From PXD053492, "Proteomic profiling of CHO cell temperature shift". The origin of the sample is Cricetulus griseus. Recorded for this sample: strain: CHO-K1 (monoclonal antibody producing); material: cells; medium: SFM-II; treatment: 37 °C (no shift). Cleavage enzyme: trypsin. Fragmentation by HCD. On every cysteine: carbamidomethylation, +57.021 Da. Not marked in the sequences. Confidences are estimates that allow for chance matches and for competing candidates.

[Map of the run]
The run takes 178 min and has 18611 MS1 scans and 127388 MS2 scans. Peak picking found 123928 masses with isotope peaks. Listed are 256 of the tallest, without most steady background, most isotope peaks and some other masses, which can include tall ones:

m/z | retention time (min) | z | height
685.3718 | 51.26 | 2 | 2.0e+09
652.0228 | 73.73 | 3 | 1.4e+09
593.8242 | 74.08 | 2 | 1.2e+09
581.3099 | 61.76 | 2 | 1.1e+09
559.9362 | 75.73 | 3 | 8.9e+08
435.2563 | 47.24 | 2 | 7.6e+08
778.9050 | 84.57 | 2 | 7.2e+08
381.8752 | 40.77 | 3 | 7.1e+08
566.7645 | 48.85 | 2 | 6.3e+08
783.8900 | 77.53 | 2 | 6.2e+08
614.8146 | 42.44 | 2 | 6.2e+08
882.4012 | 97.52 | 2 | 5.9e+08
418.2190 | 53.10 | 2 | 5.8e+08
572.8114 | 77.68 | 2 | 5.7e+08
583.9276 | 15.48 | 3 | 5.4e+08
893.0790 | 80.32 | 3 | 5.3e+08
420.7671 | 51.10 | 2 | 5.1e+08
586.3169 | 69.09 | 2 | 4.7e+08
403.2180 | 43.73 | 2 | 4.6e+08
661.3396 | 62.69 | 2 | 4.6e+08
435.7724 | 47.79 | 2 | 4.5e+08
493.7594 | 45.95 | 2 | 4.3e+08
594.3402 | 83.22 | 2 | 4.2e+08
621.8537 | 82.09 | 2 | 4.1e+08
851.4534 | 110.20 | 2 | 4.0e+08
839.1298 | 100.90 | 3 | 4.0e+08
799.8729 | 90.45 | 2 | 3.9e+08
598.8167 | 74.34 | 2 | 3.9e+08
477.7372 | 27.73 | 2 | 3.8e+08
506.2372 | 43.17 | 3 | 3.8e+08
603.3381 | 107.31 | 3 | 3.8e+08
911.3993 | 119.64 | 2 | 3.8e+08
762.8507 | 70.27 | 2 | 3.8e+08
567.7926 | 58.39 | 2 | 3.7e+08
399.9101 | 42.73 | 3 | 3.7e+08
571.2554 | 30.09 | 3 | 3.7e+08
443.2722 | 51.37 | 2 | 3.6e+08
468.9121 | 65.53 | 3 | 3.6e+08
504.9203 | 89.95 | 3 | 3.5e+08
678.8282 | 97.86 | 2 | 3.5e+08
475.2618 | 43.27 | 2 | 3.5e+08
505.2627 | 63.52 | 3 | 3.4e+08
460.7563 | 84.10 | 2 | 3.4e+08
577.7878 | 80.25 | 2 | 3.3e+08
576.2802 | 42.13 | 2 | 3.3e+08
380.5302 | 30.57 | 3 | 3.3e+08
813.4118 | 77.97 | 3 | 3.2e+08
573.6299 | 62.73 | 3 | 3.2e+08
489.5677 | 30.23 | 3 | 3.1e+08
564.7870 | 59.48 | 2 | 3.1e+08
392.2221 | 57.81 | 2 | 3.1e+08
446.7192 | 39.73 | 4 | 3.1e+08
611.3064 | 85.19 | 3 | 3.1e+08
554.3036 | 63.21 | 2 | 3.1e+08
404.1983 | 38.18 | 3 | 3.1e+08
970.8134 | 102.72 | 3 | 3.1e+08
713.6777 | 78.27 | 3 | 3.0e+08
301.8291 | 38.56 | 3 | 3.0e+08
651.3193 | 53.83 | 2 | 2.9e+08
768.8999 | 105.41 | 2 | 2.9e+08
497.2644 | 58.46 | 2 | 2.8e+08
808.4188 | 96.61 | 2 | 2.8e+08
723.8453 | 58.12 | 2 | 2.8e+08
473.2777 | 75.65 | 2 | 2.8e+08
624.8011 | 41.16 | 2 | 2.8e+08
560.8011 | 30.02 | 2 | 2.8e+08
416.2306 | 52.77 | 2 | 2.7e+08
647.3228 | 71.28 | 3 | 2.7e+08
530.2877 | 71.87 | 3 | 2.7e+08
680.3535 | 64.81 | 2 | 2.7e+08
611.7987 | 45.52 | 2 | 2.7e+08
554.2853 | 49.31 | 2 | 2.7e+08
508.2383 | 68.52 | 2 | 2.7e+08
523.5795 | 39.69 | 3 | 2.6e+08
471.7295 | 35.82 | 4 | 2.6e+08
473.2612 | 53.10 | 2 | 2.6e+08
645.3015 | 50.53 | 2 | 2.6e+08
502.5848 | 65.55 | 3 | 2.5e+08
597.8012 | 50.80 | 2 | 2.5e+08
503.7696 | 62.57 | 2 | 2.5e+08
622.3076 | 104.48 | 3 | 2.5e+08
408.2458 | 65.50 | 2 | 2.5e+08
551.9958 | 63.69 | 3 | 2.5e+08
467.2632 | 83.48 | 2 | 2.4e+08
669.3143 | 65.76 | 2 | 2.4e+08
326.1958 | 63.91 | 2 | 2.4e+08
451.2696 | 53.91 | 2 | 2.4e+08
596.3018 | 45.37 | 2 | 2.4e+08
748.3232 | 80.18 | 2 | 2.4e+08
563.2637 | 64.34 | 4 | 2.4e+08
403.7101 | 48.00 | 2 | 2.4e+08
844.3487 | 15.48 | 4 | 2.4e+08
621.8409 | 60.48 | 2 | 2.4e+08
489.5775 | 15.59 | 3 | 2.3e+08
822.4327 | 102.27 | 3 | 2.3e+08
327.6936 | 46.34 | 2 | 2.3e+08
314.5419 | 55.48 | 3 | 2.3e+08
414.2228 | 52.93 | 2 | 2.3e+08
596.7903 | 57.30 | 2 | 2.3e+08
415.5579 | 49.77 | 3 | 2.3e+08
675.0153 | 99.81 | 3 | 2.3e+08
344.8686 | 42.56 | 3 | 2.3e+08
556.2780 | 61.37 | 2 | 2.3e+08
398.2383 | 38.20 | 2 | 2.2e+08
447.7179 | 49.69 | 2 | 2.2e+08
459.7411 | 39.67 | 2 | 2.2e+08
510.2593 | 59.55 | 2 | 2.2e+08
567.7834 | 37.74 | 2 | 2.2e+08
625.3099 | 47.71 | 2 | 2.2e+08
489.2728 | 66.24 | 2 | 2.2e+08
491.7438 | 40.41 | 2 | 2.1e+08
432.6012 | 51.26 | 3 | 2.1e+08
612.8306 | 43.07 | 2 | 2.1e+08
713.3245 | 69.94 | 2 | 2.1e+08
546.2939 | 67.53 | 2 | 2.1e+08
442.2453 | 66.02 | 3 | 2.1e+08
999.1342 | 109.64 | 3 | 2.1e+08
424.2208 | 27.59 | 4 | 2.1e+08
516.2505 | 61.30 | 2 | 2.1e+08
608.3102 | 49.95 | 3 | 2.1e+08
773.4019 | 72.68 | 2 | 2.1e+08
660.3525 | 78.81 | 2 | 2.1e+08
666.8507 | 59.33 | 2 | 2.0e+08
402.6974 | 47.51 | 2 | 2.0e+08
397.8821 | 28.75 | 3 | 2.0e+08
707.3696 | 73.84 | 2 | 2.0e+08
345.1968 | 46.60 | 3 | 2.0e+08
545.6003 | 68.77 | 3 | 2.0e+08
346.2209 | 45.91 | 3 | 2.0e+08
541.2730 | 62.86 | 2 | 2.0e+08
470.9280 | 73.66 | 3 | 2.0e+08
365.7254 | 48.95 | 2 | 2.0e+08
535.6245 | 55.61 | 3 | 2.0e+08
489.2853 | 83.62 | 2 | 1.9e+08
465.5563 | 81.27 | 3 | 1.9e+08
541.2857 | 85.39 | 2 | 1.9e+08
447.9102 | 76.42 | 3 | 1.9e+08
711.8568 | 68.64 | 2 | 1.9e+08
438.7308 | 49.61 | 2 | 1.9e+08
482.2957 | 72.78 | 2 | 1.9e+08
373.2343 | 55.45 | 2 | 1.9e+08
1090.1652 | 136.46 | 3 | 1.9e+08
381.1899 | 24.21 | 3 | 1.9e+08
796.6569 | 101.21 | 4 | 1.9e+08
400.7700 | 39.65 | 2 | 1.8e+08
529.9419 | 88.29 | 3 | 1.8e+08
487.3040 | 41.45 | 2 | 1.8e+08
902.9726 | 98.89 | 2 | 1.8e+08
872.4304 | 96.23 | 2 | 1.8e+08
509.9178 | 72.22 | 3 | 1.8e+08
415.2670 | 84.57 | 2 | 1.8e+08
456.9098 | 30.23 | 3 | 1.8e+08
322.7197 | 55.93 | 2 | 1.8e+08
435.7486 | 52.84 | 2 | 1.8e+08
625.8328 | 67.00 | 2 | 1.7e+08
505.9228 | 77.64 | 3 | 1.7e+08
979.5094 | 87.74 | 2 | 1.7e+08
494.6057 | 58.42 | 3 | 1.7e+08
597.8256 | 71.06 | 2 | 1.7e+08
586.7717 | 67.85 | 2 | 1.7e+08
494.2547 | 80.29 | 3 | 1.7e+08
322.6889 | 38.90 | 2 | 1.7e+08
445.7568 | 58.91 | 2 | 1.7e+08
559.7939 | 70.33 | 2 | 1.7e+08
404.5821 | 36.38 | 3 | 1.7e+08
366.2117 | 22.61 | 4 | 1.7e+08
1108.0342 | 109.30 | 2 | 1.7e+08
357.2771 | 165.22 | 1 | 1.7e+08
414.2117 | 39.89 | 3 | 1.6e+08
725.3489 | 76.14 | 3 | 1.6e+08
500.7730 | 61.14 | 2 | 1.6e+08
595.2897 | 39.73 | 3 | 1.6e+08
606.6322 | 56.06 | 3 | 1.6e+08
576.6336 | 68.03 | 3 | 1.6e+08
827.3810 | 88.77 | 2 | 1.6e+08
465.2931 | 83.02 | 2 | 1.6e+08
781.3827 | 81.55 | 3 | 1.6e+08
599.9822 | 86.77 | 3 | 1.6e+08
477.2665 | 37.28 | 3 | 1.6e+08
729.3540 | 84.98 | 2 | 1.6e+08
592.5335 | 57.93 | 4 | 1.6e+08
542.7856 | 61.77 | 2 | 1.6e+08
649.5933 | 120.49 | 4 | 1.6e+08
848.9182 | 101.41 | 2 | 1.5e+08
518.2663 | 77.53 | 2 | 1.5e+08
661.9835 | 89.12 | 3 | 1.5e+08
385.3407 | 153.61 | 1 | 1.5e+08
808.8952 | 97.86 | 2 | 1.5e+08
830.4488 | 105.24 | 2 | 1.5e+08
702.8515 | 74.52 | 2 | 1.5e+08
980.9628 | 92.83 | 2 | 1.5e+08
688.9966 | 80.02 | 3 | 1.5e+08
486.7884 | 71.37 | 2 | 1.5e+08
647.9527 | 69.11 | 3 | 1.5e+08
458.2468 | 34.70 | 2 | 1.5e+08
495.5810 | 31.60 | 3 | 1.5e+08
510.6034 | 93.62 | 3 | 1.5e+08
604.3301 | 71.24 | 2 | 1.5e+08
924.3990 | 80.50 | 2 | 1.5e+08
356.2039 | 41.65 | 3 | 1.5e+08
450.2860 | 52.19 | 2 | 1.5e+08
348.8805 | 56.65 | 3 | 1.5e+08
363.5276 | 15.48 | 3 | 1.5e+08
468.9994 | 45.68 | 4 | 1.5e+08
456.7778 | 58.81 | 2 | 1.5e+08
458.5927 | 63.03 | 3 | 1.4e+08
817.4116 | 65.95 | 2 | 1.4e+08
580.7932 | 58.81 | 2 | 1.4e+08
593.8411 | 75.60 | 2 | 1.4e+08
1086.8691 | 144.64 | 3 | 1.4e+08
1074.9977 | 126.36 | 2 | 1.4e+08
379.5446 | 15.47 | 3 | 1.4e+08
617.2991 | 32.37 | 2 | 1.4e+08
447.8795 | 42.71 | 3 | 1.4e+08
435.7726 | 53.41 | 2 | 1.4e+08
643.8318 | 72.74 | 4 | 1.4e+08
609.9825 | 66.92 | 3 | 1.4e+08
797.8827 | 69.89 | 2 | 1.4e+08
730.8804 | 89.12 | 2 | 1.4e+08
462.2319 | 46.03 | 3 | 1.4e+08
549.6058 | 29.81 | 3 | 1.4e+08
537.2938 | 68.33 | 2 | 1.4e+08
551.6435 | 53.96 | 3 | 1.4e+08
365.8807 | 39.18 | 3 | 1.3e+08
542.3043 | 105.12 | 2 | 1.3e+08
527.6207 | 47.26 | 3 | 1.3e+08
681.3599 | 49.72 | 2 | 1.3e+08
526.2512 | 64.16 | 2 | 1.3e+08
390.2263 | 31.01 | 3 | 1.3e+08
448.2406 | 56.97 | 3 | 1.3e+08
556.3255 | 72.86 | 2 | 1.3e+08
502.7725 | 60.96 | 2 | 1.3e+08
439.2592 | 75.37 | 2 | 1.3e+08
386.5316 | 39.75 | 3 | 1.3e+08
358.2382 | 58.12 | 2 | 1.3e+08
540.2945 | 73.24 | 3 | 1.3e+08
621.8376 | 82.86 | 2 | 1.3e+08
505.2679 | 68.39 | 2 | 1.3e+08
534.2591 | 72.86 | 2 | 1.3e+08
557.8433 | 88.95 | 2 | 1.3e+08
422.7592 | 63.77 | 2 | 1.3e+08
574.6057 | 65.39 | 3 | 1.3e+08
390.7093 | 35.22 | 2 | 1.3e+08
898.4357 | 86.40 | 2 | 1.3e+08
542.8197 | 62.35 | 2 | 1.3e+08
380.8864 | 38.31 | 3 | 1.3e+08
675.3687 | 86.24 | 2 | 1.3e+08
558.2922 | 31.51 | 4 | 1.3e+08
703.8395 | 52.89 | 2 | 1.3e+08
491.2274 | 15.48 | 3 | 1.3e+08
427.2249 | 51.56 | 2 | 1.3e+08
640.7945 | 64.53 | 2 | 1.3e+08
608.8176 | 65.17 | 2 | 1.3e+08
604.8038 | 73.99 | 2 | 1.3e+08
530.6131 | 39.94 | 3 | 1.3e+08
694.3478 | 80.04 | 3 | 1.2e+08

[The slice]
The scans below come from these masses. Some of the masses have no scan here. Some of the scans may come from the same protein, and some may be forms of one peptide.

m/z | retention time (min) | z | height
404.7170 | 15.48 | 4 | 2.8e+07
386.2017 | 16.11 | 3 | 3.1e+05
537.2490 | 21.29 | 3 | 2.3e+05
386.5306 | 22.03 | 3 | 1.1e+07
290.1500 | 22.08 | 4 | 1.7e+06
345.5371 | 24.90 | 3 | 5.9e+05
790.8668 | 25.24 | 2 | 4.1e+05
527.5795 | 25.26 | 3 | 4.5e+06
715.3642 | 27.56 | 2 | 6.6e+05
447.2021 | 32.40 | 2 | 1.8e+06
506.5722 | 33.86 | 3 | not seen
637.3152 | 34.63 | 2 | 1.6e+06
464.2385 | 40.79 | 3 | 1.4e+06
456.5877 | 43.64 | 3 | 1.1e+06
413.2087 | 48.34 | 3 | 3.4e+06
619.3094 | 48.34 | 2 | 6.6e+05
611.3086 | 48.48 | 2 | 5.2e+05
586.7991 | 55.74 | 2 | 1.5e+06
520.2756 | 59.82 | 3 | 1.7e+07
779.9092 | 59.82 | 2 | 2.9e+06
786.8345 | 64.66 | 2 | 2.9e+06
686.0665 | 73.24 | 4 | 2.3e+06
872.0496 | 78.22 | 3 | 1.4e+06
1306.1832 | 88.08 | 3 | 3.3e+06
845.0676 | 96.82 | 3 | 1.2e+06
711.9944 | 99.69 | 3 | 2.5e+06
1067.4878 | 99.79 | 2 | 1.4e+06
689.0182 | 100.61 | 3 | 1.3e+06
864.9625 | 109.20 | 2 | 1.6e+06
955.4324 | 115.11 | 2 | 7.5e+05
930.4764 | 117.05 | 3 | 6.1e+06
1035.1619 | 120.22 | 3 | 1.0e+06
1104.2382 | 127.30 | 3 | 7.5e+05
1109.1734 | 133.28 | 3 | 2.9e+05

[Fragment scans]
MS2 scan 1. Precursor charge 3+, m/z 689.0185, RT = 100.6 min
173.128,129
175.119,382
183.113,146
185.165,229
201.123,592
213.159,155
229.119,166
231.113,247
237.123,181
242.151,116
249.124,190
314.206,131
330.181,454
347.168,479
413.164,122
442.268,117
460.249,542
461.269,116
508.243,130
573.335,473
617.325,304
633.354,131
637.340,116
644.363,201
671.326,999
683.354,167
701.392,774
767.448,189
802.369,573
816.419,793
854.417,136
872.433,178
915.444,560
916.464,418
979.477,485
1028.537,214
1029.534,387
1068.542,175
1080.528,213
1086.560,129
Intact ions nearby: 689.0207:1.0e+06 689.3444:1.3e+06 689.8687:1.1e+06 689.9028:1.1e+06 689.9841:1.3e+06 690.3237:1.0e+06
Identified fragments: nothing assigned
Likeliest peptide: no confident match

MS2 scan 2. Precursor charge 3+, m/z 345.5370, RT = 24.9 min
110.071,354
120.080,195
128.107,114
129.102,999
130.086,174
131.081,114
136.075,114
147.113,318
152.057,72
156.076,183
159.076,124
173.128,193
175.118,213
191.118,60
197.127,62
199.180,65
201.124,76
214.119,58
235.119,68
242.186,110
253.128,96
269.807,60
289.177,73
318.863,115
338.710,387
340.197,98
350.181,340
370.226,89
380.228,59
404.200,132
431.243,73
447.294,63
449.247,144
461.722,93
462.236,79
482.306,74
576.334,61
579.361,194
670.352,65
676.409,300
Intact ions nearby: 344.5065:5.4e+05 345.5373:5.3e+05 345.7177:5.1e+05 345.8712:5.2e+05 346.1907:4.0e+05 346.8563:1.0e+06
Identified fragments:
y1 +R	175.118
b2 +SA	159.076
b5 +LLP	482.306
b6 +P	579.361
b7 +P	676.409
a2	131.081
Likeliest peptide: SALLPPPSPR, 0.95
Protein: Striated muscle-specific serine/threonine-protein kinase (Speg, A0A9J7FBT0)

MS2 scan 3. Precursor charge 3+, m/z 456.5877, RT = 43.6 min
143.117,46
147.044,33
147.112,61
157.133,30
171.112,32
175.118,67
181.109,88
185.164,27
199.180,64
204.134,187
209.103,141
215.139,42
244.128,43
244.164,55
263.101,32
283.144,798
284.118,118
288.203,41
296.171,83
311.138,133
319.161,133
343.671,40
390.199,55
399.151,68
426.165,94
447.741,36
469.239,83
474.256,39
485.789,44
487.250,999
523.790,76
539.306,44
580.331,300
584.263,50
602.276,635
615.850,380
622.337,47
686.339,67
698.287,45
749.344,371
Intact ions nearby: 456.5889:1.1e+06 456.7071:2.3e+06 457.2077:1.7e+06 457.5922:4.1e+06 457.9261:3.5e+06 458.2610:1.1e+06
Identified fragments:
y1 +R	175.118
y4++ +RYP	296.171
y8++	474.256
y9++ +V	523.790
y10++ +L	580.331
y11++ +A	615.850
b2 +HA	209.103
a2	181.109
Likeliest peptide: HALVAGIDRYPR, 0.99
Protein: 60S ribosomal protein L27 (Rpl27, A0A3L7H935)

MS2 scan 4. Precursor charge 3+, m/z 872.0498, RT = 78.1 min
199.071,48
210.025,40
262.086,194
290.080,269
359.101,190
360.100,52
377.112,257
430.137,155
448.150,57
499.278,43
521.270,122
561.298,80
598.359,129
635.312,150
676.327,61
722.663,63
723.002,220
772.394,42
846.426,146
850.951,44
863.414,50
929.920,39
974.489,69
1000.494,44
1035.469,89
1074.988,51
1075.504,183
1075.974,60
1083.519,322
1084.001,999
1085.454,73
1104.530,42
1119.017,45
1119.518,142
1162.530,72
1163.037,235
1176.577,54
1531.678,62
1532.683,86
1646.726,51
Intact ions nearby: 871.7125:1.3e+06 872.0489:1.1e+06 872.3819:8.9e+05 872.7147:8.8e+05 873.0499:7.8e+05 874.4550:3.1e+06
Identified fragments: nothing assigned
Likeliest peptide: no confident match

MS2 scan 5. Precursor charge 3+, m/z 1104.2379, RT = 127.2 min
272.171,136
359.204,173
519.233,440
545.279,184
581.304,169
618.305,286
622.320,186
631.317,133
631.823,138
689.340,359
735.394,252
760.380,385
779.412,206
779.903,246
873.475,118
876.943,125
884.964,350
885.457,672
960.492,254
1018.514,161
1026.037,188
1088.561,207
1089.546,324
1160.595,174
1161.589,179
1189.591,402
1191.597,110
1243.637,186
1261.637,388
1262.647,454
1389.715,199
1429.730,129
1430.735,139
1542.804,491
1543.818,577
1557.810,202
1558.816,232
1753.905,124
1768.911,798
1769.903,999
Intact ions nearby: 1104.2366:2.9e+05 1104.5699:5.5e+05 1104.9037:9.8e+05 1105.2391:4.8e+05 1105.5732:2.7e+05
Identified fragments:
y2 +PR	272.171
y3 +S	359.204
y4 +C	519.233
y5 +V	618.305
y6 +A	689.340
y7 +A	760.380
y8 +L	873.475
y9 +S	960.492
y10 +Q	1088.561
y11 +T	1189.591
y13 +SL	1389.715
y15 +PA	1557.810
y15++	779.412
y17 +PN	1768.911
y17++	884.964
b8	735.394
b11 +PDA	1018.514
b12 +A	1089.546
b13 +A	1160.595
b14 +T	1261.637
b16 +PA	1429.730
b17 +I	1542.804
b19 +PN	1753.905
b14-H2O	1243.637
b13 isotope	1161.589
b14 isotope	1262.647
b16 isotope	1430.735
b17 isotope	1543.818
y15 isotope	1558.816
y17 isotope	1769.903
Likeliest peptide: APVPGALEPDAAATPAIPNPASLTQSLAAVCSPR, 0.98
Protein: Refilin-B isoform X2 (Rflnb, A0A3L7GM50)

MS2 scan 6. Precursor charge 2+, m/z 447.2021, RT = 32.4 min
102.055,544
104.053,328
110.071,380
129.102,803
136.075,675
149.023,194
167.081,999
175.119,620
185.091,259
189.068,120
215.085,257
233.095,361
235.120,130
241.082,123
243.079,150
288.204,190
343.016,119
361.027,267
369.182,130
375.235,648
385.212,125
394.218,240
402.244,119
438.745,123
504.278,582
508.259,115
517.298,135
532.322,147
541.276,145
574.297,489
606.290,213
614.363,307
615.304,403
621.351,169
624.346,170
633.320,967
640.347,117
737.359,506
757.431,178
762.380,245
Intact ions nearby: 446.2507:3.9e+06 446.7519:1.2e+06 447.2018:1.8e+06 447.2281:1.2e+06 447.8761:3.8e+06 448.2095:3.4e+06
Identified fragments:
y1 +R	175.119
y2 +I	288.204
y3 +S	375.235
y4 +E	504.278
y5 +E	633.320
y5-H2O	615.304
b2-H2O	243.079
a1	102.055
a2	233.095
immonium M	104.053
Likeliest peptide: EMEESIR, 0.99
Protein: Glucosidase 2 subunit beta (I79_005851, G3H697)

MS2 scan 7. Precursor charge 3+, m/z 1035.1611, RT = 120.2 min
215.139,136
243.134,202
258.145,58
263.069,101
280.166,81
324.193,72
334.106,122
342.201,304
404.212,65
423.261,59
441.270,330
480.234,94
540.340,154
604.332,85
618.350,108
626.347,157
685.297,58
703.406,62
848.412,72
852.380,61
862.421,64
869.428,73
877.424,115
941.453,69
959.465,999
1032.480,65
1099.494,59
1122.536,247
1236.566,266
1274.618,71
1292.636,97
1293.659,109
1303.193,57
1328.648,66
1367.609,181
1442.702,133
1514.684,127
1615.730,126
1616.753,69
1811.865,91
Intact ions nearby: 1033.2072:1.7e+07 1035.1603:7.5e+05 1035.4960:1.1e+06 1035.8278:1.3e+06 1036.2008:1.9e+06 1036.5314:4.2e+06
Identified fragments:
y3 +EQK	404.212
y5 +TL	618.350
y7 +ED	862.421
y8 +P	959.465
y8++	480.234
y9 +Y	1122.536
y10 +N	1236.566
y11 +M	1367.609
y12 +F	1514.684
y13 +T	1615.730
y15 +PV	1811.865
b2 +EL	243.134
b3 +V	342.201
b4 +V	441.270
b5 +V	540.340
b6 +Y	703.406
b12	1292.636
y2-NH3	258.145
y8-H2O	941.453
b3-H2O	324.193
b4-H2O	423.261
b12-H2O	1274.618
a2	215.139
Likeliest peptide: ELVVVYGTTENSPVTFMNYPEDTLEQK, 0.99
Protein: Medium-chain acyl-CoA ligase ACSF2, mitochondrial (Acsf2, G3HBE7)

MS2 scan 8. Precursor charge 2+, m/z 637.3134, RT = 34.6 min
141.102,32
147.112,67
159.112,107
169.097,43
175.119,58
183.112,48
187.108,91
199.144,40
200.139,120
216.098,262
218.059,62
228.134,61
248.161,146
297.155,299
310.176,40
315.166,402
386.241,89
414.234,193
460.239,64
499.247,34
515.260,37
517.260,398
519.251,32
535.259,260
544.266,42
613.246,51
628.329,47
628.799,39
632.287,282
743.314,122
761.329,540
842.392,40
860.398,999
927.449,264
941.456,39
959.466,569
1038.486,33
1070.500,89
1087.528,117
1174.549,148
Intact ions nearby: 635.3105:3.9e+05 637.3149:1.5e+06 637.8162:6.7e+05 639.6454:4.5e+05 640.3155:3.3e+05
Identified fragments:
y1 +K	147.112
y2 +T	248.161
y4 +PD	460.239
y5 +G	517.260
y6 +D	632.287
y7 +E	761.329
y8 +V	860.398
y9 +V	959.466
y10 +Q	1087.528
y10++	544.266
y11 +S	1174.549
b2 +VS	187.108
b3 +Q	315.166
b4 +V	414.234
y5-H2O	499.247
y7-H2O	743.314
y8-H2O	842.392
y9-H2O	941.456
y10-NH3	1070.500
y10-H2O++	535.259
b2-H2O	169.097
b3-H2O	297.155
a2	159.112
a4	386.241
p-NH3++	628.799
int. VV	199.144
int. QV-CO	200.139
int. SQ	216.098
int. QV	228.134
Likeliest peptide: VSQVVEDGPDTK, 0.99
Protein: SUMO-activating enzyme subunit 1 (A0A8C2MAB7)

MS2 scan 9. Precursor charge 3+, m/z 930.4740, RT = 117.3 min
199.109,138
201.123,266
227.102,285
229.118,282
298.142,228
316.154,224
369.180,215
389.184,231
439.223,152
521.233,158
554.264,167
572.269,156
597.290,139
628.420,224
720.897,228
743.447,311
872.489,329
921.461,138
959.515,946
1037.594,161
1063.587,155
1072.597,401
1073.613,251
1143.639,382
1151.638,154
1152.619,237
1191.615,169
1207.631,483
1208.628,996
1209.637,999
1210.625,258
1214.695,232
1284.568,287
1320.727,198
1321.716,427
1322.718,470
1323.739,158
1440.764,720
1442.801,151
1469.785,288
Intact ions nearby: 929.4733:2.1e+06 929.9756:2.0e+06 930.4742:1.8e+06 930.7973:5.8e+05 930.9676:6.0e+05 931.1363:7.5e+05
Identified fragments:
y5	628.420
y6 +D	743.447
y7 +E	872.489
y8 +S	959.515
y9 +L	1072.597
y10 +A	1143.639
y11 +A	1214.695
y13 +PE	1440.764
y13++	720.897
b2 +EV	229.118
b4-H2O	439.223
a2	201.123
int. PEA	298.142
int. PEAA	369.180
int. PTTNGT	572.269
Likeliest peptide: EVLDYSAPTTNGTPEAALSEDINLIR, 0.90
Protein: Signal recognition particle receptor subunit alpha (Srpra, G3HFJ5)

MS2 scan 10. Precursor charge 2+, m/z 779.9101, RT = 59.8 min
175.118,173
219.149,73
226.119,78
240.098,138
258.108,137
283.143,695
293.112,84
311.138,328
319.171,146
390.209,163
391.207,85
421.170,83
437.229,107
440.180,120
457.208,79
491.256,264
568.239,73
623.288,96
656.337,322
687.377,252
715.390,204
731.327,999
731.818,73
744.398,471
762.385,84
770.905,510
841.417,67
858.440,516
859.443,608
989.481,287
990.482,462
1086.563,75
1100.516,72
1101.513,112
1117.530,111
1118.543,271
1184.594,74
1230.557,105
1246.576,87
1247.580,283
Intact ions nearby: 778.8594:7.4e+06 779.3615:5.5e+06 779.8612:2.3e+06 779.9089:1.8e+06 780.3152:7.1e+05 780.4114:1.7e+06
Identified fragments:
y1 +R	175.118
y12++	715.390
b10	1184.594
p-H2O++	770.905
Likeliest peptide: ERESLQQLAEVTR, 0.90
Protein: Glucosidase 2 subunit beta (I79_005851, G3H697)
Likely co-fragmented peptide: FYEQMNGPVTAGSR/2 at m/z 778.86, with b2 311.138, y3 319.171, y4 390.209, b3 440.180, y5 491.256, b4 568.239, y7 687.377, y8 744.398, y9 858.440, y10 989.481, y12 1246.576

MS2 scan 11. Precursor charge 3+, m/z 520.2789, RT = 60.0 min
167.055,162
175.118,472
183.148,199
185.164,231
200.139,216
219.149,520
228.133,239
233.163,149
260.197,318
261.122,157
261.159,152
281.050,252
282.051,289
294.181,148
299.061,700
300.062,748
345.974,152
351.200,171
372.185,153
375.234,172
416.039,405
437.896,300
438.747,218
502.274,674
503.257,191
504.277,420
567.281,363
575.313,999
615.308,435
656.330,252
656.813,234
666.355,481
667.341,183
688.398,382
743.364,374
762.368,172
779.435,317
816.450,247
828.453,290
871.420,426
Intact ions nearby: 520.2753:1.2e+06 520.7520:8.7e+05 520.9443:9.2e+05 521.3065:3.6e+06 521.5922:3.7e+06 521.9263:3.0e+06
Identified fragments:
y1 +R	175.118
y3 +VT	375.234
y4 +E	504.277
y5 +A	575.313
y6 +L	688.398
y7 +Q	816.450
b5	615.308
b6 +Q	743.364
b6++	372.185
b7 +Q	871.420
Likeliest peptide: ERESLQQLAEVTR, 0.99
Protein: Glucosidase 2 subunit beta (I79_005851, G3H697)

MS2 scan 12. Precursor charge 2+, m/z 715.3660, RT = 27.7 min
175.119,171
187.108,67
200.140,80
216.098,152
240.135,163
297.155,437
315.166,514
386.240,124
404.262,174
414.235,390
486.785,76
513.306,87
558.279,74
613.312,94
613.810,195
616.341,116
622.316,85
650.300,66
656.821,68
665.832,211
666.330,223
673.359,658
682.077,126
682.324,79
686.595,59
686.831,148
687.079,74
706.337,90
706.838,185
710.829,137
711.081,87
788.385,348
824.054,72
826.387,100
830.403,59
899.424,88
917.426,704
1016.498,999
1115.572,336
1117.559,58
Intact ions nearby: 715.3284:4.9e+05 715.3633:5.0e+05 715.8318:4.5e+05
Relative to scan 8, this peptide measures about 156.11 Da heavier. The peaks in common include scan 8's b2, b3 and b4. Shifted by that mass: that scan's y2 to 404.262 (y3 here), y4 to 616.341 (y5 here), y5 to 673.359 (y6 here), y6 to 788.385 (y7 here), y7 to 917.426 (y8 here).
Identified fragments:
y1 +R	175.119
y3 +TK	404.262
y5 +PD	616.341
y6 +G	673.359
y7 +D	788.385
y8 +E	917.426
y9 +V	1016.498
y10 +V	1115.572
y11++ +Q	622.316
y12++ +S	665.832
b2 +VS	187.108
b3 +Q	315.166
b4 +V	414.235
b5 +V	513.306
y8-H2O	899.424
y11-H2O++	613.312
y11-NH3++	613.810
y12-H2O++	656.821
b3-H2O	297.155
a4	386.240
int. SQ	216.098
y12++ isotope	666.330
Likeliest peptide: VSQVVEDGPDTKR, 0.99
Protein: SUMO-activating enzyme subunit 1 (A0A8C2MAB7)

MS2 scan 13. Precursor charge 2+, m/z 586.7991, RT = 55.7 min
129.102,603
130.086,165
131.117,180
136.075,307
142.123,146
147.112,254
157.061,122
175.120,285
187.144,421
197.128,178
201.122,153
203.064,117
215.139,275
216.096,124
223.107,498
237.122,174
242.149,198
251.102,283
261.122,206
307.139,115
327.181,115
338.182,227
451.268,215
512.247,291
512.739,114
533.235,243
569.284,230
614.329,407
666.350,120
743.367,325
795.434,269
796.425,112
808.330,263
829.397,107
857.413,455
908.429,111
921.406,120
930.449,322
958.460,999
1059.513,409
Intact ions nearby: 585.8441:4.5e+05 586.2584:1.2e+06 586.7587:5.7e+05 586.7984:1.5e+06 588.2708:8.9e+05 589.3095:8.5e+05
Identified fragments:
y1 +R	175.120
y2 +Y	338.182
y3 +I	451.268
y4 +Y	614.329
y5 +E	743.367
y6 +N	857.413
y7 +T	958.460
y8 +T	1059.513
b2 +LT	215.139
b2-H2O	197.128
a2	187.144
int. TN	216.096
immonium Y	136.075
Likeliest peptide: LTTNEYIYR, 0.99
Protein: Glucosidase 2 subunit beta (I79_005851, G3H697)

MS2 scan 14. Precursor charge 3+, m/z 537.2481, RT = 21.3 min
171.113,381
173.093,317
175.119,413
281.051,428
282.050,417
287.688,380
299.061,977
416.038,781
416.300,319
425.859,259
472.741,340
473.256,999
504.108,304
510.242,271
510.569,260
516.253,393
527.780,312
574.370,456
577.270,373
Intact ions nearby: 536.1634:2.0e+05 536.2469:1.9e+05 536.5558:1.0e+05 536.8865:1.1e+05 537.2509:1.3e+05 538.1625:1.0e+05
Identified fragments: nothing assigned
Likeliest peptide: none found

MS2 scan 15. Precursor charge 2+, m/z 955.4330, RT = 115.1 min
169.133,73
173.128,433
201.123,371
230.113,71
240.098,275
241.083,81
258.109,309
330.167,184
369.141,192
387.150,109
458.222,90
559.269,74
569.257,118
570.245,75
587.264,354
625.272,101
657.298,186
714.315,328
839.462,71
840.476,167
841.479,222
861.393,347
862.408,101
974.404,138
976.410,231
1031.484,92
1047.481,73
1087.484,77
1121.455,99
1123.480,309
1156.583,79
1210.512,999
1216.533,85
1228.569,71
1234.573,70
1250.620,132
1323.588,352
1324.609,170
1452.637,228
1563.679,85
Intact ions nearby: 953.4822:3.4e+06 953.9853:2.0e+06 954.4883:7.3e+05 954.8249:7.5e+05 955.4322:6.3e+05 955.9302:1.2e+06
Identified fragments:
y6	657.298
y7 +G	714.315
y8 +F	861.393
y9 +D	976.410
y10 +F	1123.480
y11 +S	1210.512
y12 +I	1323.588
y13 +E	1452.637
b2 +SL	201.123
b3 +E	330.167
b4 +Q	458.222
b5 +E	587.264
y14-NH3	1563.679
b5-H2O	569.257
b5-NH3	570.245
a2	173.128
a5	559.269
int. EQ-CO	230.113
int. EQ-H2O	240.098
int. EQ	258.109
int. EQE-H2O	369.141
int. EQE	387.150
Likeliest peptide: SLEQEISFDFGPHGEFA, 0.99
Protein: Glucosidase 2 subunit beta (I79_005851, G3H697)

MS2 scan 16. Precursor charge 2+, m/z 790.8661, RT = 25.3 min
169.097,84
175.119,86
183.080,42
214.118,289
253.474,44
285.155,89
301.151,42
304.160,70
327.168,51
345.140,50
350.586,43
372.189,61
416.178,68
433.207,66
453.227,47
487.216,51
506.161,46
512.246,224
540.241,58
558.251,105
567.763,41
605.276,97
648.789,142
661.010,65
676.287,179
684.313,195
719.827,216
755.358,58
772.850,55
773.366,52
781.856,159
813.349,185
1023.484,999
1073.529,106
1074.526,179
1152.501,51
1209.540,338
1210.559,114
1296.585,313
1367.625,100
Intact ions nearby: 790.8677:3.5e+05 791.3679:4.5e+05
Identified fragments:
y1 +R	175.119
y2 +E	304.160
y3 +E	433.207
y5 +NE	676.287
y6 +H	813.349
y8 +PL	1023.484
y8++	512.246
y10 +GE	1209.540
y10++	605.276
y11 +S	1296.585
y11++	648.789
y12 +A	1367.625
y12++	684.313
y13++ +A	719.827
y14++ +A	755.358
b3 +AAA	214.118
b4 +A	285.155
b5 +S	372.189
b7 +GE	558.251
b10++ +PLH	453.227
y3-NH3	416.178
y9-H2O++	567.763
b7-H2O	540.241
p-H2O++	781.856
int. AAAS	301.151
int. ASGE	345.140
Likeliest peptide: AAAASGEPLHNEEER, 0.99
Protein: DDRGK domain-containing protein 1 (I79_005032, G3H437)

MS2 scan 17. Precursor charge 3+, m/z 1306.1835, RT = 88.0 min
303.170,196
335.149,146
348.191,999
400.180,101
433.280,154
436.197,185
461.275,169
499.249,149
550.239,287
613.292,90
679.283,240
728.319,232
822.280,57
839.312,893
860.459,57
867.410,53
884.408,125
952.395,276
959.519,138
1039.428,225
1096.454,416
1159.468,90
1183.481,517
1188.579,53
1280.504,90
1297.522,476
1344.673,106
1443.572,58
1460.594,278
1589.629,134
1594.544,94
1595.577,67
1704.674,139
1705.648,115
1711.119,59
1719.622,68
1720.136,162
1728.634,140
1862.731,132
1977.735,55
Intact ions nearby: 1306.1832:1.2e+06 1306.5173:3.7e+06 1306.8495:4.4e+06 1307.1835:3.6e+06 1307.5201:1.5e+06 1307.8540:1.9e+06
Identified fragments:
y2 +CR	335.149
y3 +T	436.197
y4 +N	550.239
y5 +E	679.283
y6 +C	839.312
y7 +I	952.395
y8 +S	1039.428
y9 +G	1096.454
y10 +S	1183.481
y11 +N	1297.522
y12 +Y	1460.594
y13 +E	1589.629
y16 +GTD	1862.731
y17 +D	1977.735
y30++	1728.634
b3 +ALY	348.191
b4 +I	461.275
b9	959.519
b11 +ND	1188.579
b13 +GV	1344.673
y6-NH3	822.280
y11-NH3	1280.504
y12-NH3	1443.572
y30-H2O++	1719.622
y30-NH3++	1720.136
a4	433.280
int. PSSQ	400.180
int. PSSQV	499.249
int. PSSQVN	613.292
Likeliest peptide: ALYIPSSQVNDGVCDCCDGTDEYNSGSICENTCR, 0.99
Protein: Glucosidase 2 subunit beta (I79_005851, G3H697)

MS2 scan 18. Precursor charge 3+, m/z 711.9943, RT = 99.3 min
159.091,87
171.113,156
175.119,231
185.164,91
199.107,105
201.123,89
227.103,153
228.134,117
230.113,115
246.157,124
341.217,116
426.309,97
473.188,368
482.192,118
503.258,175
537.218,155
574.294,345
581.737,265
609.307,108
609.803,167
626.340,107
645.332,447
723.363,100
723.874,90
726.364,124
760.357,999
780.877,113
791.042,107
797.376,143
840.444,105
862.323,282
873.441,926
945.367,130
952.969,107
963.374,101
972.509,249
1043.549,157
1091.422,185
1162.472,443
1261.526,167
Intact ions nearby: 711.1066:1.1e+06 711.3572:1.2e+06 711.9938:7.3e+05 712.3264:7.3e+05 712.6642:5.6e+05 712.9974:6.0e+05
Identified fragments:
y1 +R	175.119
y2 +A	246.157
y4 +QE	503.258
y5 +A	574.294
y6 +A	645.332
y7 +D	760.357
y8 +I	873.441
y9 +V	972.509
y10 +A	1043.549
b7	862.323
b8 +T	963.374
b9 +Q	1091.422
b10 +A	1162.472
b11 +V	1261.526
b8-H2O	945.367
int. AV	171.113
int. TQ	230.113
Likeliest peptide: MPPYDEETQAVIDAAQEAR, 0.98
Protein: Glucosidase 2 subunit beta (I79_005851, G3H697)

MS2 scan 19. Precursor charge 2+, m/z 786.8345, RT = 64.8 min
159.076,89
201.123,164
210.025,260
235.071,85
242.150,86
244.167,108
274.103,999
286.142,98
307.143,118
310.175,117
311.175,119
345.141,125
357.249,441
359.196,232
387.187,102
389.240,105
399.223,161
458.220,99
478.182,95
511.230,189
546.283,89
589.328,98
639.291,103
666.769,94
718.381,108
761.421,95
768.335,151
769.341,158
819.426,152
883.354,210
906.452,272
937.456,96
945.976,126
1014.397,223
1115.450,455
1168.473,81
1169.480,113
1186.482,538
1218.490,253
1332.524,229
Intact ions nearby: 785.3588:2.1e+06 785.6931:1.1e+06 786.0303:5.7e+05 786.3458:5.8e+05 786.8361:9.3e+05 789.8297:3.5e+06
Identified fragments:
y2 +CK	307.143
y4 +GF	511.230
y5 +Q	639.291
y6 +E	768.335
y7 +D	883.354
y8 +M	1014.397
y9 +T	1115.450
y10 +A	1186.482
b2 +TG	159.076
b3 +D	274.103
b4 +I	387.187
b5 +A	458.220
y10-H2O	1168.473
y10-H2O isotope	1169.480
Likeliest peptide: TGDIATMDEQGFCK, 0.99
Protein: Medium-chain acyl-CoA ligase ACSF2, mitochondrial (Acsf2, G3HBE7)

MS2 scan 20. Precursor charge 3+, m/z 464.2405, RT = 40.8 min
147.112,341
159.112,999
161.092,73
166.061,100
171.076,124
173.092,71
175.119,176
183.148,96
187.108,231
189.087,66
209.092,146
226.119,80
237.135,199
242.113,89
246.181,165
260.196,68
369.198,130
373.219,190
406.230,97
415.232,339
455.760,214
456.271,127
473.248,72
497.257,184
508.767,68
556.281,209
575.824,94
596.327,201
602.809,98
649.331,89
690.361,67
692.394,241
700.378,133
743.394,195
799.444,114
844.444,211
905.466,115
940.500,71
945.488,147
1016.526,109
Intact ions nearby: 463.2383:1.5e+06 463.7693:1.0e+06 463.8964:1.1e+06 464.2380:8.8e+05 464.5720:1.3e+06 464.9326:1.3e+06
Identified fragments:
y1 +R	175.119
y3 +GH	369.198
y4 +Q	497.257
y5 +V	596.327
y6 +F	743.394
y7 +T	844.444
y8 +T	945.488
y8++	473.248
y9 +A	1016.526
y9++	508.767
y11++ +ST	602.809
b2 +SV	187.108
a2	159.112
int. ST-CO	161.092
int. ST-H2O	171.076
int. TA	173.092
int. ST	189.087
Likeliest peptide: SVSTATTFVQGHR, 0.99
Protein: DnaJ homolog subfamily B member 2 isoform X3 (Dnajb2, A0A9J7FAE4)

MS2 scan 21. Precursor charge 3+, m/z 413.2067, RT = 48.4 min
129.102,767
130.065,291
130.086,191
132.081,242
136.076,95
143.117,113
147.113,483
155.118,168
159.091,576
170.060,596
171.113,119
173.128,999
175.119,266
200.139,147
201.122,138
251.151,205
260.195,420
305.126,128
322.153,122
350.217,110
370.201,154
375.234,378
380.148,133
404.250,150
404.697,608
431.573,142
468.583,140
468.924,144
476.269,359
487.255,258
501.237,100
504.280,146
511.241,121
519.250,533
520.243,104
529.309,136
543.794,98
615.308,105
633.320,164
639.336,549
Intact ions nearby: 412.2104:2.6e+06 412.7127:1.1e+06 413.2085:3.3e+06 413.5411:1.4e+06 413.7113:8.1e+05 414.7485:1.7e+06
Compared with scan 6, the neutral mass is about 344.21 Da heavier. Recurring here: scan 6's y1, y3, y4 and y5.
Identified fragments:
y1 +R	175.119
y3 +SI	375.234
y4 +E	504.280
y5 +E	633.320
y8++ +KEM(ox)	519.250
b2 +SL	201.122
y4-NH3	487.255
y5-H2O	615.308
a2	173.128
Likeliest peptide: SLKEM(ox)EESIR, 0.99
Protein: Glucosidase 2 subunit beta (I79_005851, G3H697)

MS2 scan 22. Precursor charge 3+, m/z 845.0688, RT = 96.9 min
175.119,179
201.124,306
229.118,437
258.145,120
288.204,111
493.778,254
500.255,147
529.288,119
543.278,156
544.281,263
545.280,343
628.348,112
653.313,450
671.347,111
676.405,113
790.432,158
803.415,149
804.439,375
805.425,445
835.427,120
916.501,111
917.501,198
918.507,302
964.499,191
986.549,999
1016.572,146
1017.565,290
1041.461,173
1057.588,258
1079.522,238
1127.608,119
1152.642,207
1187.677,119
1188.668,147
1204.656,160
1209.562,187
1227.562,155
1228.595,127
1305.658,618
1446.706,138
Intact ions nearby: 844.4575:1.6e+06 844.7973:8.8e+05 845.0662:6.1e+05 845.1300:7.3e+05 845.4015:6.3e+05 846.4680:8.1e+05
Identified fragments:
y1 +R	175.119
y2 +I	288.204
y5 +QFL	676.405
y8 +CGA	964.499
y9 +D	1079.522
y11++ +PE	653.313
b9	1041.461
b11 +VS	1227.562
b11-H2O	1209.562
Likeliest peptide: GLTM(ox)LDHEQVSPEDCGAQFLIR at M+1, 0.90
Protein: SUMO-activating enzyme subunit 1 (A0A8C2MAB7)

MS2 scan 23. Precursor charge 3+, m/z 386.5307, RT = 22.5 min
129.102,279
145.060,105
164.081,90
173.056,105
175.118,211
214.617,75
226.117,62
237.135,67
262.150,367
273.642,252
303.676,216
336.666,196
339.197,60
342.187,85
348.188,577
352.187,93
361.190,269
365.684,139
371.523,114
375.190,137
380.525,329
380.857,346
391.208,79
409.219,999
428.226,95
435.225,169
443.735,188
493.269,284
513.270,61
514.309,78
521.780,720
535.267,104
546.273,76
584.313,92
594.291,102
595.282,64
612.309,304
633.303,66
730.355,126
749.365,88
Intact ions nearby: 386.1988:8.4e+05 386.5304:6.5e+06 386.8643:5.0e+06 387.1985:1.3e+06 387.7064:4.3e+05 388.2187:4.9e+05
Identified fragments:
y1 +R	175.118
y2 +S	262.150
y3 +F	409.219
y4 +H	546.273
y4++	273.642
y5 +S	633.303
y6 +P	730.355
y6++	365.684
y7++ +R	443.735
y8++ +V	493.269
y9++ +G	521.780
y9+++	348.188
b2 +N(deam)G	173.056
b4 +VR	428.226
b4++	214.617
b6 +PS	612.309
b7 +H	749.365
b7++	375.190
y3-H2O	391.208
y7-NH3++	435.225
y9-NH3++	513.270
b6-H2O	594.291
b6-NH3	595.282
a2	145.060
a6	584.313
p-H2O+++	380.525
p-NH3+++	380.857
Likeliest peptide: N(deam)GVRPSHFSR, 0.99
Protein: Small ribosomal subunit protein eS19 (LOC113830751, A0A061HVT8)

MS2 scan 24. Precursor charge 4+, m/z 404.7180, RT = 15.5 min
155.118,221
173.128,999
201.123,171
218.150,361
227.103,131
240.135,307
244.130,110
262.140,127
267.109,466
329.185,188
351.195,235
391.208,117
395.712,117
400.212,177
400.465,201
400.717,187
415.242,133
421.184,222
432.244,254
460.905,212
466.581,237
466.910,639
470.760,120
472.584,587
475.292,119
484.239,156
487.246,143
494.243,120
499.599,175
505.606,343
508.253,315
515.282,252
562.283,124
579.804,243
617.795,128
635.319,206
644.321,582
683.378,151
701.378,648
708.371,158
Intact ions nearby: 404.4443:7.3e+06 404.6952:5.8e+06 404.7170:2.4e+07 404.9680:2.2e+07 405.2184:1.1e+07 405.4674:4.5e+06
Identified fragments:
y2 +AK	218.150
y4 +KE	475.292
y6 +PE	701.378
y6++	351.195
y7++ +K	415.242
y9++ +AE	515.282
y10++ +E	579.804
y11++ +E	644.321
y12++ +K	708.371
y12+++	472.584
y13+++ +V	505.606
b2 +TV	201.123
b12+++	466.910
y3-H2O	329.185
y6-H2O	683.378
y8-H2O++	470.760
y11-H2O++	635.319
b10-H2O++	562.283
a2	173.128
p-H2O++++	400.212
p-NH3++++	400.465
int. PE	227.103
int. EKPE	484.239
p-NH3++++ isotope	400.717
Likeliest peptide: TVKEEAEKPEKEAK, 0.99
Protein: Glucosidase 2 subunit beta (I79_005851, G3H697)

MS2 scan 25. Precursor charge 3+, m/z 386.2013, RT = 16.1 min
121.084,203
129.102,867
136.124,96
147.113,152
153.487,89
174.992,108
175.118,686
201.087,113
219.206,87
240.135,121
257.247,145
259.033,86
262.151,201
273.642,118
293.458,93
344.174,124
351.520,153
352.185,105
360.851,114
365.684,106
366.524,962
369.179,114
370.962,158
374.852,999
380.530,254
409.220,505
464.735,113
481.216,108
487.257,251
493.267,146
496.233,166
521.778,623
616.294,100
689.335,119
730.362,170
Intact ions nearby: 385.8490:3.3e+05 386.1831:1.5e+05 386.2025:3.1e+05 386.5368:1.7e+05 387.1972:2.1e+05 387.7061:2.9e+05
Against scan 23, the neutral mass is about 0.99 Da lighter. Recurring here: scan 23's y1, y2, y3, y4++, y6, y6++, y8++ and y9++.
Identified fragments:
y1 +R	175.118
y2 +S	262.151
y3 +F	409.220
y4++ +H	273.642
y6 +PS	730.362
y6++	365.684
y8++ +VR	493.267
y9++ +G	521.778
p-NH3+++	380.530
Likeliest peptide: NGVRPSHFSR, 0.99
Protein: Small ribosomal subunit protein eS19 (LOC113830751, A0A061HVT8)

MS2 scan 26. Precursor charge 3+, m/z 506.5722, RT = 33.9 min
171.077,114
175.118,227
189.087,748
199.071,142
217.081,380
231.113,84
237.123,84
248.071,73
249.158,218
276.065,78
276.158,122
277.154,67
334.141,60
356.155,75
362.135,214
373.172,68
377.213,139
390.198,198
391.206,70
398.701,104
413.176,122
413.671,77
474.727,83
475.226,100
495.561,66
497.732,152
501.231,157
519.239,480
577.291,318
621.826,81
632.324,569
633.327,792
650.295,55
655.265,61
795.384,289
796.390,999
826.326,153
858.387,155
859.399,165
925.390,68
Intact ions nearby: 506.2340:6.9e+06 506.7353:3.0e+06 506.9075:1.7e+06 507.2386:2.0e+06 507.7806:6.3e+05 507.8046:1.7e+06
Identified fragments: nothing assigned
Likeliest peptide: not identified

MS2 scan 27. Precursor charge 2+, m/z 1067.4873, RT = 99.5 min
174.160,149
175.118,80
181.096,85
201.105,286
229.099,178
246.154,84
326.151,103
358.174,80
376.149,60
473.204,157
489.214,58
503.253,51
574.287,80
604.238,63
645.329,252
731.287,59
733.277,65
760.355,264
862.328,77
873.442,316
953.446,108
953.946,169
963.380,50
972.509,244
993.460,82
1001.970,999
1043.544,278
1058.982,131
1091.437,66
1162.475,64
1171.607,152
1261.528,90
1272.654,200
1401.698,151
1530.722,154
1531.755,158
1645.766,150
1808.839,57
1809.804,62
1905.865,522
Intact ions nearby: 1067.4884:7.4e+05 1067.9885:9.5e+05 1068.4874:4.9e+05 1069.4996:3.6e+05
The same neutral mass as scan 18, in a different charge state and at about the same time. The peaks in common include that scan's y2, y4, y5, y6, y7, y8, y9 and y10.
Identified fragments:
y1 +R	175.118
y2 +A	246.154
y4 +QE	503.253
y5 +A	574.287
y6 +A	645.329
y7 +D	760.355
y8 +I	873.442
y9 +V	972.509
y10 +A	1043.544
y11 +Q	1171.607
y12 +T	1272.654
y13 +E	1401.698
y14 +E	1530.722
y15 +D	1645.766
y16 +Y	1808.839
y17 +P	1905.865
y17++	953.446
y18++ +P	1001.970
b2 +MP	229.099
b3 +P	326.151
b4 +Y	489.214
b5 +D	604.238
b6 +E	733.277
b7 +E	862.328
b8 +T	963.380
b9 +Q	1091.437
b10 +A	1162.475
b11 +V	1261.528
y3-NH3	358.174
y18-NH3++	993.460
a2	201.105
p-NH3++	1058.982
int. PYD	376.149
int. PPYD	473.204
int. PPYDEE	731.287
y17++ isotope	953.946
Likeliest peptide: MPPYDEETQAVIDAAQEAR, 0.99
Protein: Glucosidase 2 subunit beta (I79_005851, G3H697)

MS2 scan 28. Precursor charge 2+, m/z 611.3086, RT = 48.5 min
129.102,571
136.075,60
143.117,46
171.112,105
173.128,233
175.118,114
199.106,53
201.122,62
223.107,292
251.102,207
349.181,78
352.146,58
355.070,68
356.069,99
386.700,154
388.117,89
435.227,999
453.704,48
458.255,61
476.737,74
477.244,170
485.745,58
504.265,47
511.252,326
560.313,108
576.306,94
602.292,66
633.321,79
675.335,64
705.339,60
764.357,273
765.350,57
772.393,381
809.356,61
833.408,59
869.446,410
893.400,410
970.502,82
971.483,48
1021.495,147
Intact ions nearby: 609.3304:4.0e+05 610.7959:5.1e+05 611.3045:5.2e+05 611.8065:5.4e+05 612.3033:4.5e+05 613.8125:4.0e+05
Against scan 21, the neutral mass is about 16.00 Da lighter. Shared peaks include that scan's b2, y1 and y5. Moved by the same mass, divided by the ion's charge: scan 21's y8++ to 511.252.
Identified fragments:
y1 +R	175.118
y5	633.321
y6 +M	764.357
y7 +E	893.400
y8 +K	1021.495
y8++	511.252
b2 +SL	201.122
b4 +KE	458.255
a2	173.128
Likeliest peptide: SLKEMEESIR, 0.99
Protein: Glucosidase 2 subunit beta (I79_005851, G3H697)
Likely co-fragmented peptide: SYTPPDGLQSR/2 at m/z 610.80, with b2 251.102, b3 352.146, y5 560.313, y6 675.335, y7 772.393, y8 869.446

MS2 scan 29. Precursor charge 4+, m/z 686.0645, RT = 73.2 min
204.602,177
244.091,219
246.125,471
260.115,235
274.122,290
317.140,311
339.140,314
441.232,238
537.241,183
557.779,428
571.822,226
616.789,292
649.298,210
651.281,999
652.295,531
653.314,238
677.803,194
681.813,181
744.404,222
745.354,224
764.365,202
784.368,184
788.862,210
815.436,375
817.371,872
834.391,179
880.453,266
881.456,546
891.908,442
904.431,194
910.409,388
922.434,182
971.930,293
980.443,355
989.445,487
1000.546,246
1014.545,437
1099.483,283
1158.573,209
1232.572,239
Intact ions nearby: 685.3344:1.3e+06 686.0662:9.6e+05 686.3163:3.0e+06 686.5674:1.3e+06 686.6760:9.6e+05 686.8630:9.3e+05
Identified fragments:
y11	1232.572
y11++	616.789
y14++ +SWA	788.862
y15++ +G	817.371
y16++ +W	910.409
y18++ +GT	989.445
b4	339.140
b6 +PT	537.241
b7 +N	651.281
b8 +L	764.365
b10 +GT	922.434
y18-H2O++	980.443
b6-H2O++	260.115
b7-H2O++	317.140
b10-H2O	904.431
p-NH3++++	681.813
Likeliest peptide: HGGSPTNLGTWGSWAGPDHDKFSAMK, 0.90
Protein: Glucosidase 2 subunit beta (I79_005851, G3H697)

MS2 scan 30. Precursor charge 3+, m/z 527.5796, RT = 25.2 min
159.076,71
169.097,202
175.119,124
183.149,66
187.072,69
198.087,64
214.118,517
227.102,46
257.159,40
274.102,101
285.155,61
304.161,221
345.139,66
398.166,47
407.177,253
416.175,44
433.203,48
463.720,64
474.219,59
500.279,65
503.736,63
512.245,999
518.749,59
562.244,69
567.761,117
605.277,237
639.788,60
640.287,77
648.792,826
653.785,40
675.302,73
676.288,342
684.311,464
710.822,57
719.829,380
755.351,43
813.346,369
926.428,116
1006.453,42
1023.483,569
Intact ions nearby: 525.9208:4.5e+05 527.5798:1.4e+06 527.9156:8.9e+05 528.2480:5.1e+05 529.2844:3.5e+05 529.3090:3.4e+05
The same neutral mass as scan 16, at another charge and at about the same time. Recurring here: scan 16's y6, y8, y8++, y10++, y11++, y12++, y13++ and y14++.
Identified fragments:
y1 +R	175.119
y2 +E	304.161
y3 +E	433.203
y4 +E	562.244
y5 +N	676.288
y6 +H	813.346
y6++	407.177
y7 +L	926.428
y7++	463.720
y8 +P	1023.483
y8++	512.245
y10++ +GE	605.277
y11++ +S	648.792
y12++ +A	684.311
y13++ +A	719.829
y14++ +A	755.351
b3 +AAA	214.118
b4 +A	285.155
y3-NH3	416.175
y8-NH3	1006.453
y8-NH3++	503.736
y9-H2O++	567.761
y11-H2O++	639.788
y12-H2O++	675.302
y13-H2O++	710.822
a4	257.159
int. AS	159.076
int. GE	187.072
int. EP	227.102
int. SGE	274.102
int. ASGE	345.139
y11-H2O++ isotope	640.287
Likeliest peptide: AAAASGEPLHNEEER, 0.99
Protein: DDRGK domain-containing protein 1 (I79_005032, G3H437)

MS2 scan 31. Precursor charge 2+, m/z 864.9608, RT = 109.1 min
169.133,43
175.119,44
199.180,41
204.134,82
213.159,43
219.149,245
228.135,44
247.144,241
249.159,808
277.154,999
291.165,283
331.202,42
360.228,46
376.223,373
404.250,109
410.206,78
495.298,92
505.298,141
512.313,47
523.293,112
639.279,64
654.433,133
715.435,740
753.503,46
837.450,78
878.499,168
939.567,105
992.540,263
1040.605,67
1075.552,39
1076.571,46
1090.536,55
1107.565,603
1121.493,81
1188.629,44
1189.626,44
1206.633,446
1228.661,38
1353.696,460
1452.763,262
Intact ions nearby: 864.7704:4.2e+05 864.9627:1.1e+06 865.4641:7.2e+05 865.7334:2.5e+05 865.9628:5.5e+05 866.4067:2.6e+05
Identified fragments:
y2 +GK	204.134
y3 +S	291.165
y4 +I	404.250
y5 +T	505.298
y7 +PL	715.435
y8 +Y	878.499
y9 +N	992.540
y10 +D	1107.565
y11 +V	1206.633
y12 +F	1353.696
y13 +V	1452.763
b2 +YI	277.154
b3 +V	376.223
b4 +F	523.293
y10-NH3	1090.536
y11-H2O	1188.629
a2	249.159
a4	495.298
int. IV	213.159
int. VF-CO	219.149
int. VF	247.144
int. IVF	360.228
y11-H2O isotope	1189.626
Likeliest peptide: YIVFVDNYPLTISGK, 0.99
Protein: Medium-chain acyl-CoA ligase ACSF2, mitochondrial (Acsf2, G3HBE7)

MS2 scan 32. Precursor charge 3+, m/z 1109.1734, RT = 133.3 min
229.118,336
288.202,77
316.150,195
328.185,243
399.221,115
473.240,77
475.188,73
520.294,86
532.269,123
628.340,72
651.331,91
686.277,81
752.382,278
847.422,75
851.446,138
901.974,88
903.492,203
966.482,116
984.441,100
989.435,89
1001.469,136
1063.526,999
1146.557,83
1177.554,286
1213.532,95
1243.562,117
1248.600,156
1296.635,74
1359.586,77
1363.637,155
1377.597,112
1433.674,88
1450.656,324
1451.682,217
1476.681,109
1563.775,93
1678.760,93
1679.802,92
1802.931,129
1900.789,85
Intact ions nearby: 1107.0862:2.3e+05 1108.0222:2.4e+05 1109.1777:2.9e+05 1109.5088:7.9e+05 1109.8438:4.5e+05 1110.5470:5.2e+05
Identified fragments:
y2 +LR	288.202
y4 +TM	520.294
y5 +M	651.331
y6 +T	752.382
y7 +V	851.446
y8 +D	966.482
y9 +P	1063.526
y9++	532.269
y10 +N	1177.554
y11 +A	1248.600
y12 +D	1363.637
y13 +S	1450.656
y14 +L	1563.775
y15 +D	1678.760
b9	1001.469
b6-NH3	686.277
b9-NH3	984.441
int. LD	229.118
int. DLS	316.150
Likeliest peptide: SDNWSLANLSSTEELDLSDANPDVTMTMLR, 0.90
Protein: Rabankyrin-5 (Ankfy1, A0A9J7GDE8)

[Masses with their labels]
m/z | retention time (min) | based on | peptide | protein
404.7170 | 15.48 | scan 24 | TVKEEAEKPEKEAK | Glucosidase 2 subunit beta (G3H697)
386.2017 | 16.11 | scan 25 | NGVRPSHFSR | Small ribosomal subunit protein eS19 (A0A061HVT8)
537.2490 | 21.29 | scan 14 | unassigned | -
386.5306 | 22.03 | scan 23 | N(deam)GVRPSHFSR | Small ribosomal subunit protein eS19 (A0A061HVT8)
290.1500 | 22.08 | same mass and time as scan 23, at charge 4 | N(deam)GVRPSHFSR | Small ribosomal subunit protein eS19 (A0A061HVT8)
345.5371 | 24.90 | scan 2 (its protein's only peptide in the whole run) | SALLPPPSPR | Speg (rests on one peptide)
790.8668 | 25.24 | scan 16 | AAAASGEPLHNEEER | DDRGK domain-containing protein 1 (G3H437)
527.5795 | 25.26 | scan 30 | AAAASGEPLHNEEER | DDRGK domain-containing protein 1 (G3H437)
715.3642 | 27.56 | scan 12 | VSQVVEDGPDTKR | SUMO-activating enzyme subunit 1 (A0A8C2MAB7)
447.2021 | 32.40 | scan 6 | EMEESIR | Glucosidase 2 subunit beta (G3H697)
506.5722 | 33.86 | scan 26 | unassigned | -
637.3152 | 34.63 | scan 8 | VSQVVEDGPDTK | SUMO-activating enzyme subunit 1 (A0A8C2MAB7)
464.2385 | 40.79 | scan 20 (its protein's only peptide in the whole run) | SVSTATTFVQGHR | Dnajb2 (rests on one peptide)
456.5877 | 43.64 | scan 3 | HALVAGIDRYPR | Rpl27
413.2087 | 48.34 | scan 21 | SLKEM(ox)EESIR | Glucosidase 2 subunit beta (G3H697)
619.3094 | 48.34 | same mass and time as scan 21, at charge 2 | SLKEM(ox)EESIR | Glucosidase 2 subunit beta (G3H697)
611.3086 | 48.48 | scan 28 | SLKEMEESIR | Glucosidase 2 subunit beta (G3H697)
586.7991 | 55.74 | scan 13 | LTTNEYIYR | Glucosidase 2 subunit beta (G3H697)
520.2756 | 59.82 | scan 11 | ERESLQQLAEVTR | Glucosidase 2 subunit beta (G3H697)
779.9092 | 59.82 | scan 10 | ERESLQQLAEVTR | Glucosidase 2 subunit beta (G3H697)
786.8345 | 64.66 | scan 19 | TGDIATMDEQGFCK | Acsf2
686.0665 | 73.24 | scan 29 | HGGSPTNLGTWGSWAGPDHDKFSAMK | Glucosidase 2 subunit beta (G3H697)
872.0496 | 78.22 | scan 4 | unassigned | -
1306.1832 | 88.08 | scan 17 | ALYIPSSQVNDGVCDCCDGTDEYNSGSICENTCR | Glucosidase 2 subunit beta (G3H697)
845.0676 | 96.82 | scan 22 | GLTM(ox)LDHEQVSPEDCGAQFLIR at M+1 | SUMO-activating enzyme subunit 1 (A0A8C2MAB7)
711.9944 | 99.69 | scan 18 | MPPYDEETQAVIDAAQEAR | Glucosidase 2 subunit beta (G3H697)
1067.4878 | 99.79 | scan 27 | MPPYDEETQAVIDAAQEAR | Glucosidase 2 subunit beta (G3H697)
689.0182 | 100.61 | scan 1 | unassigned | -
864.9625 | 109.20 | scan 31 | YIVFVDNYPLTISGK | Acsf2
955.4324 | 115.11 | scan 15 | SLEQEISFDFGPHGEFA | Glucosidase 2 subunit beta (G3H697)
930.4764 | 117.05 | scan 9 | EVLDYSAPTTNGTPEAALSEDINLIR | Srpra
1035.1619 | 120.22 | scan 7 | ELVVVYGTTENSPVTFMNYPEDTLEQK | Acsf2
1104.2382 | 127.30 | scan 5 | APVPGALEPDAAATPAIPNPASLTQSLAAVCSPR | Rflnb
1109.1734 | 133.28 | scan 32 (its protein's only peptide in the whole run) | SDNWSLANLSSTEELDLSDANPDVTMTMLR | Ankfy1 (rests on one peptide)

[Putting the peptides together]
- Scans 6, 10, 11, 13, 15, 17, 18, 21, 24, 27, 28 and 29: 9 peptides of Glucosidase 2 subunit beta (I79_005851, G3H697). These scans cover residues 84-117, 123-135, 178-191, 384-402, 411-437, 446-454 and 467-492 of its 556 residues.
- Scans 7, 19 and 31: 3 peptides of Medium-chain acyl-CoA ligase ACSF2, mitochondrial (Acsf2, G3HBE7). These scans cover residues 403-429, 491-504 and 585-599 of its 615 residues.
- Scans 8, 12 and 22: 3 peptides of SUMO-activating enzyme subunit 1 (A0A8C2MAB7). These scans cover residues 68-89 and 190-202 of its 352 residues.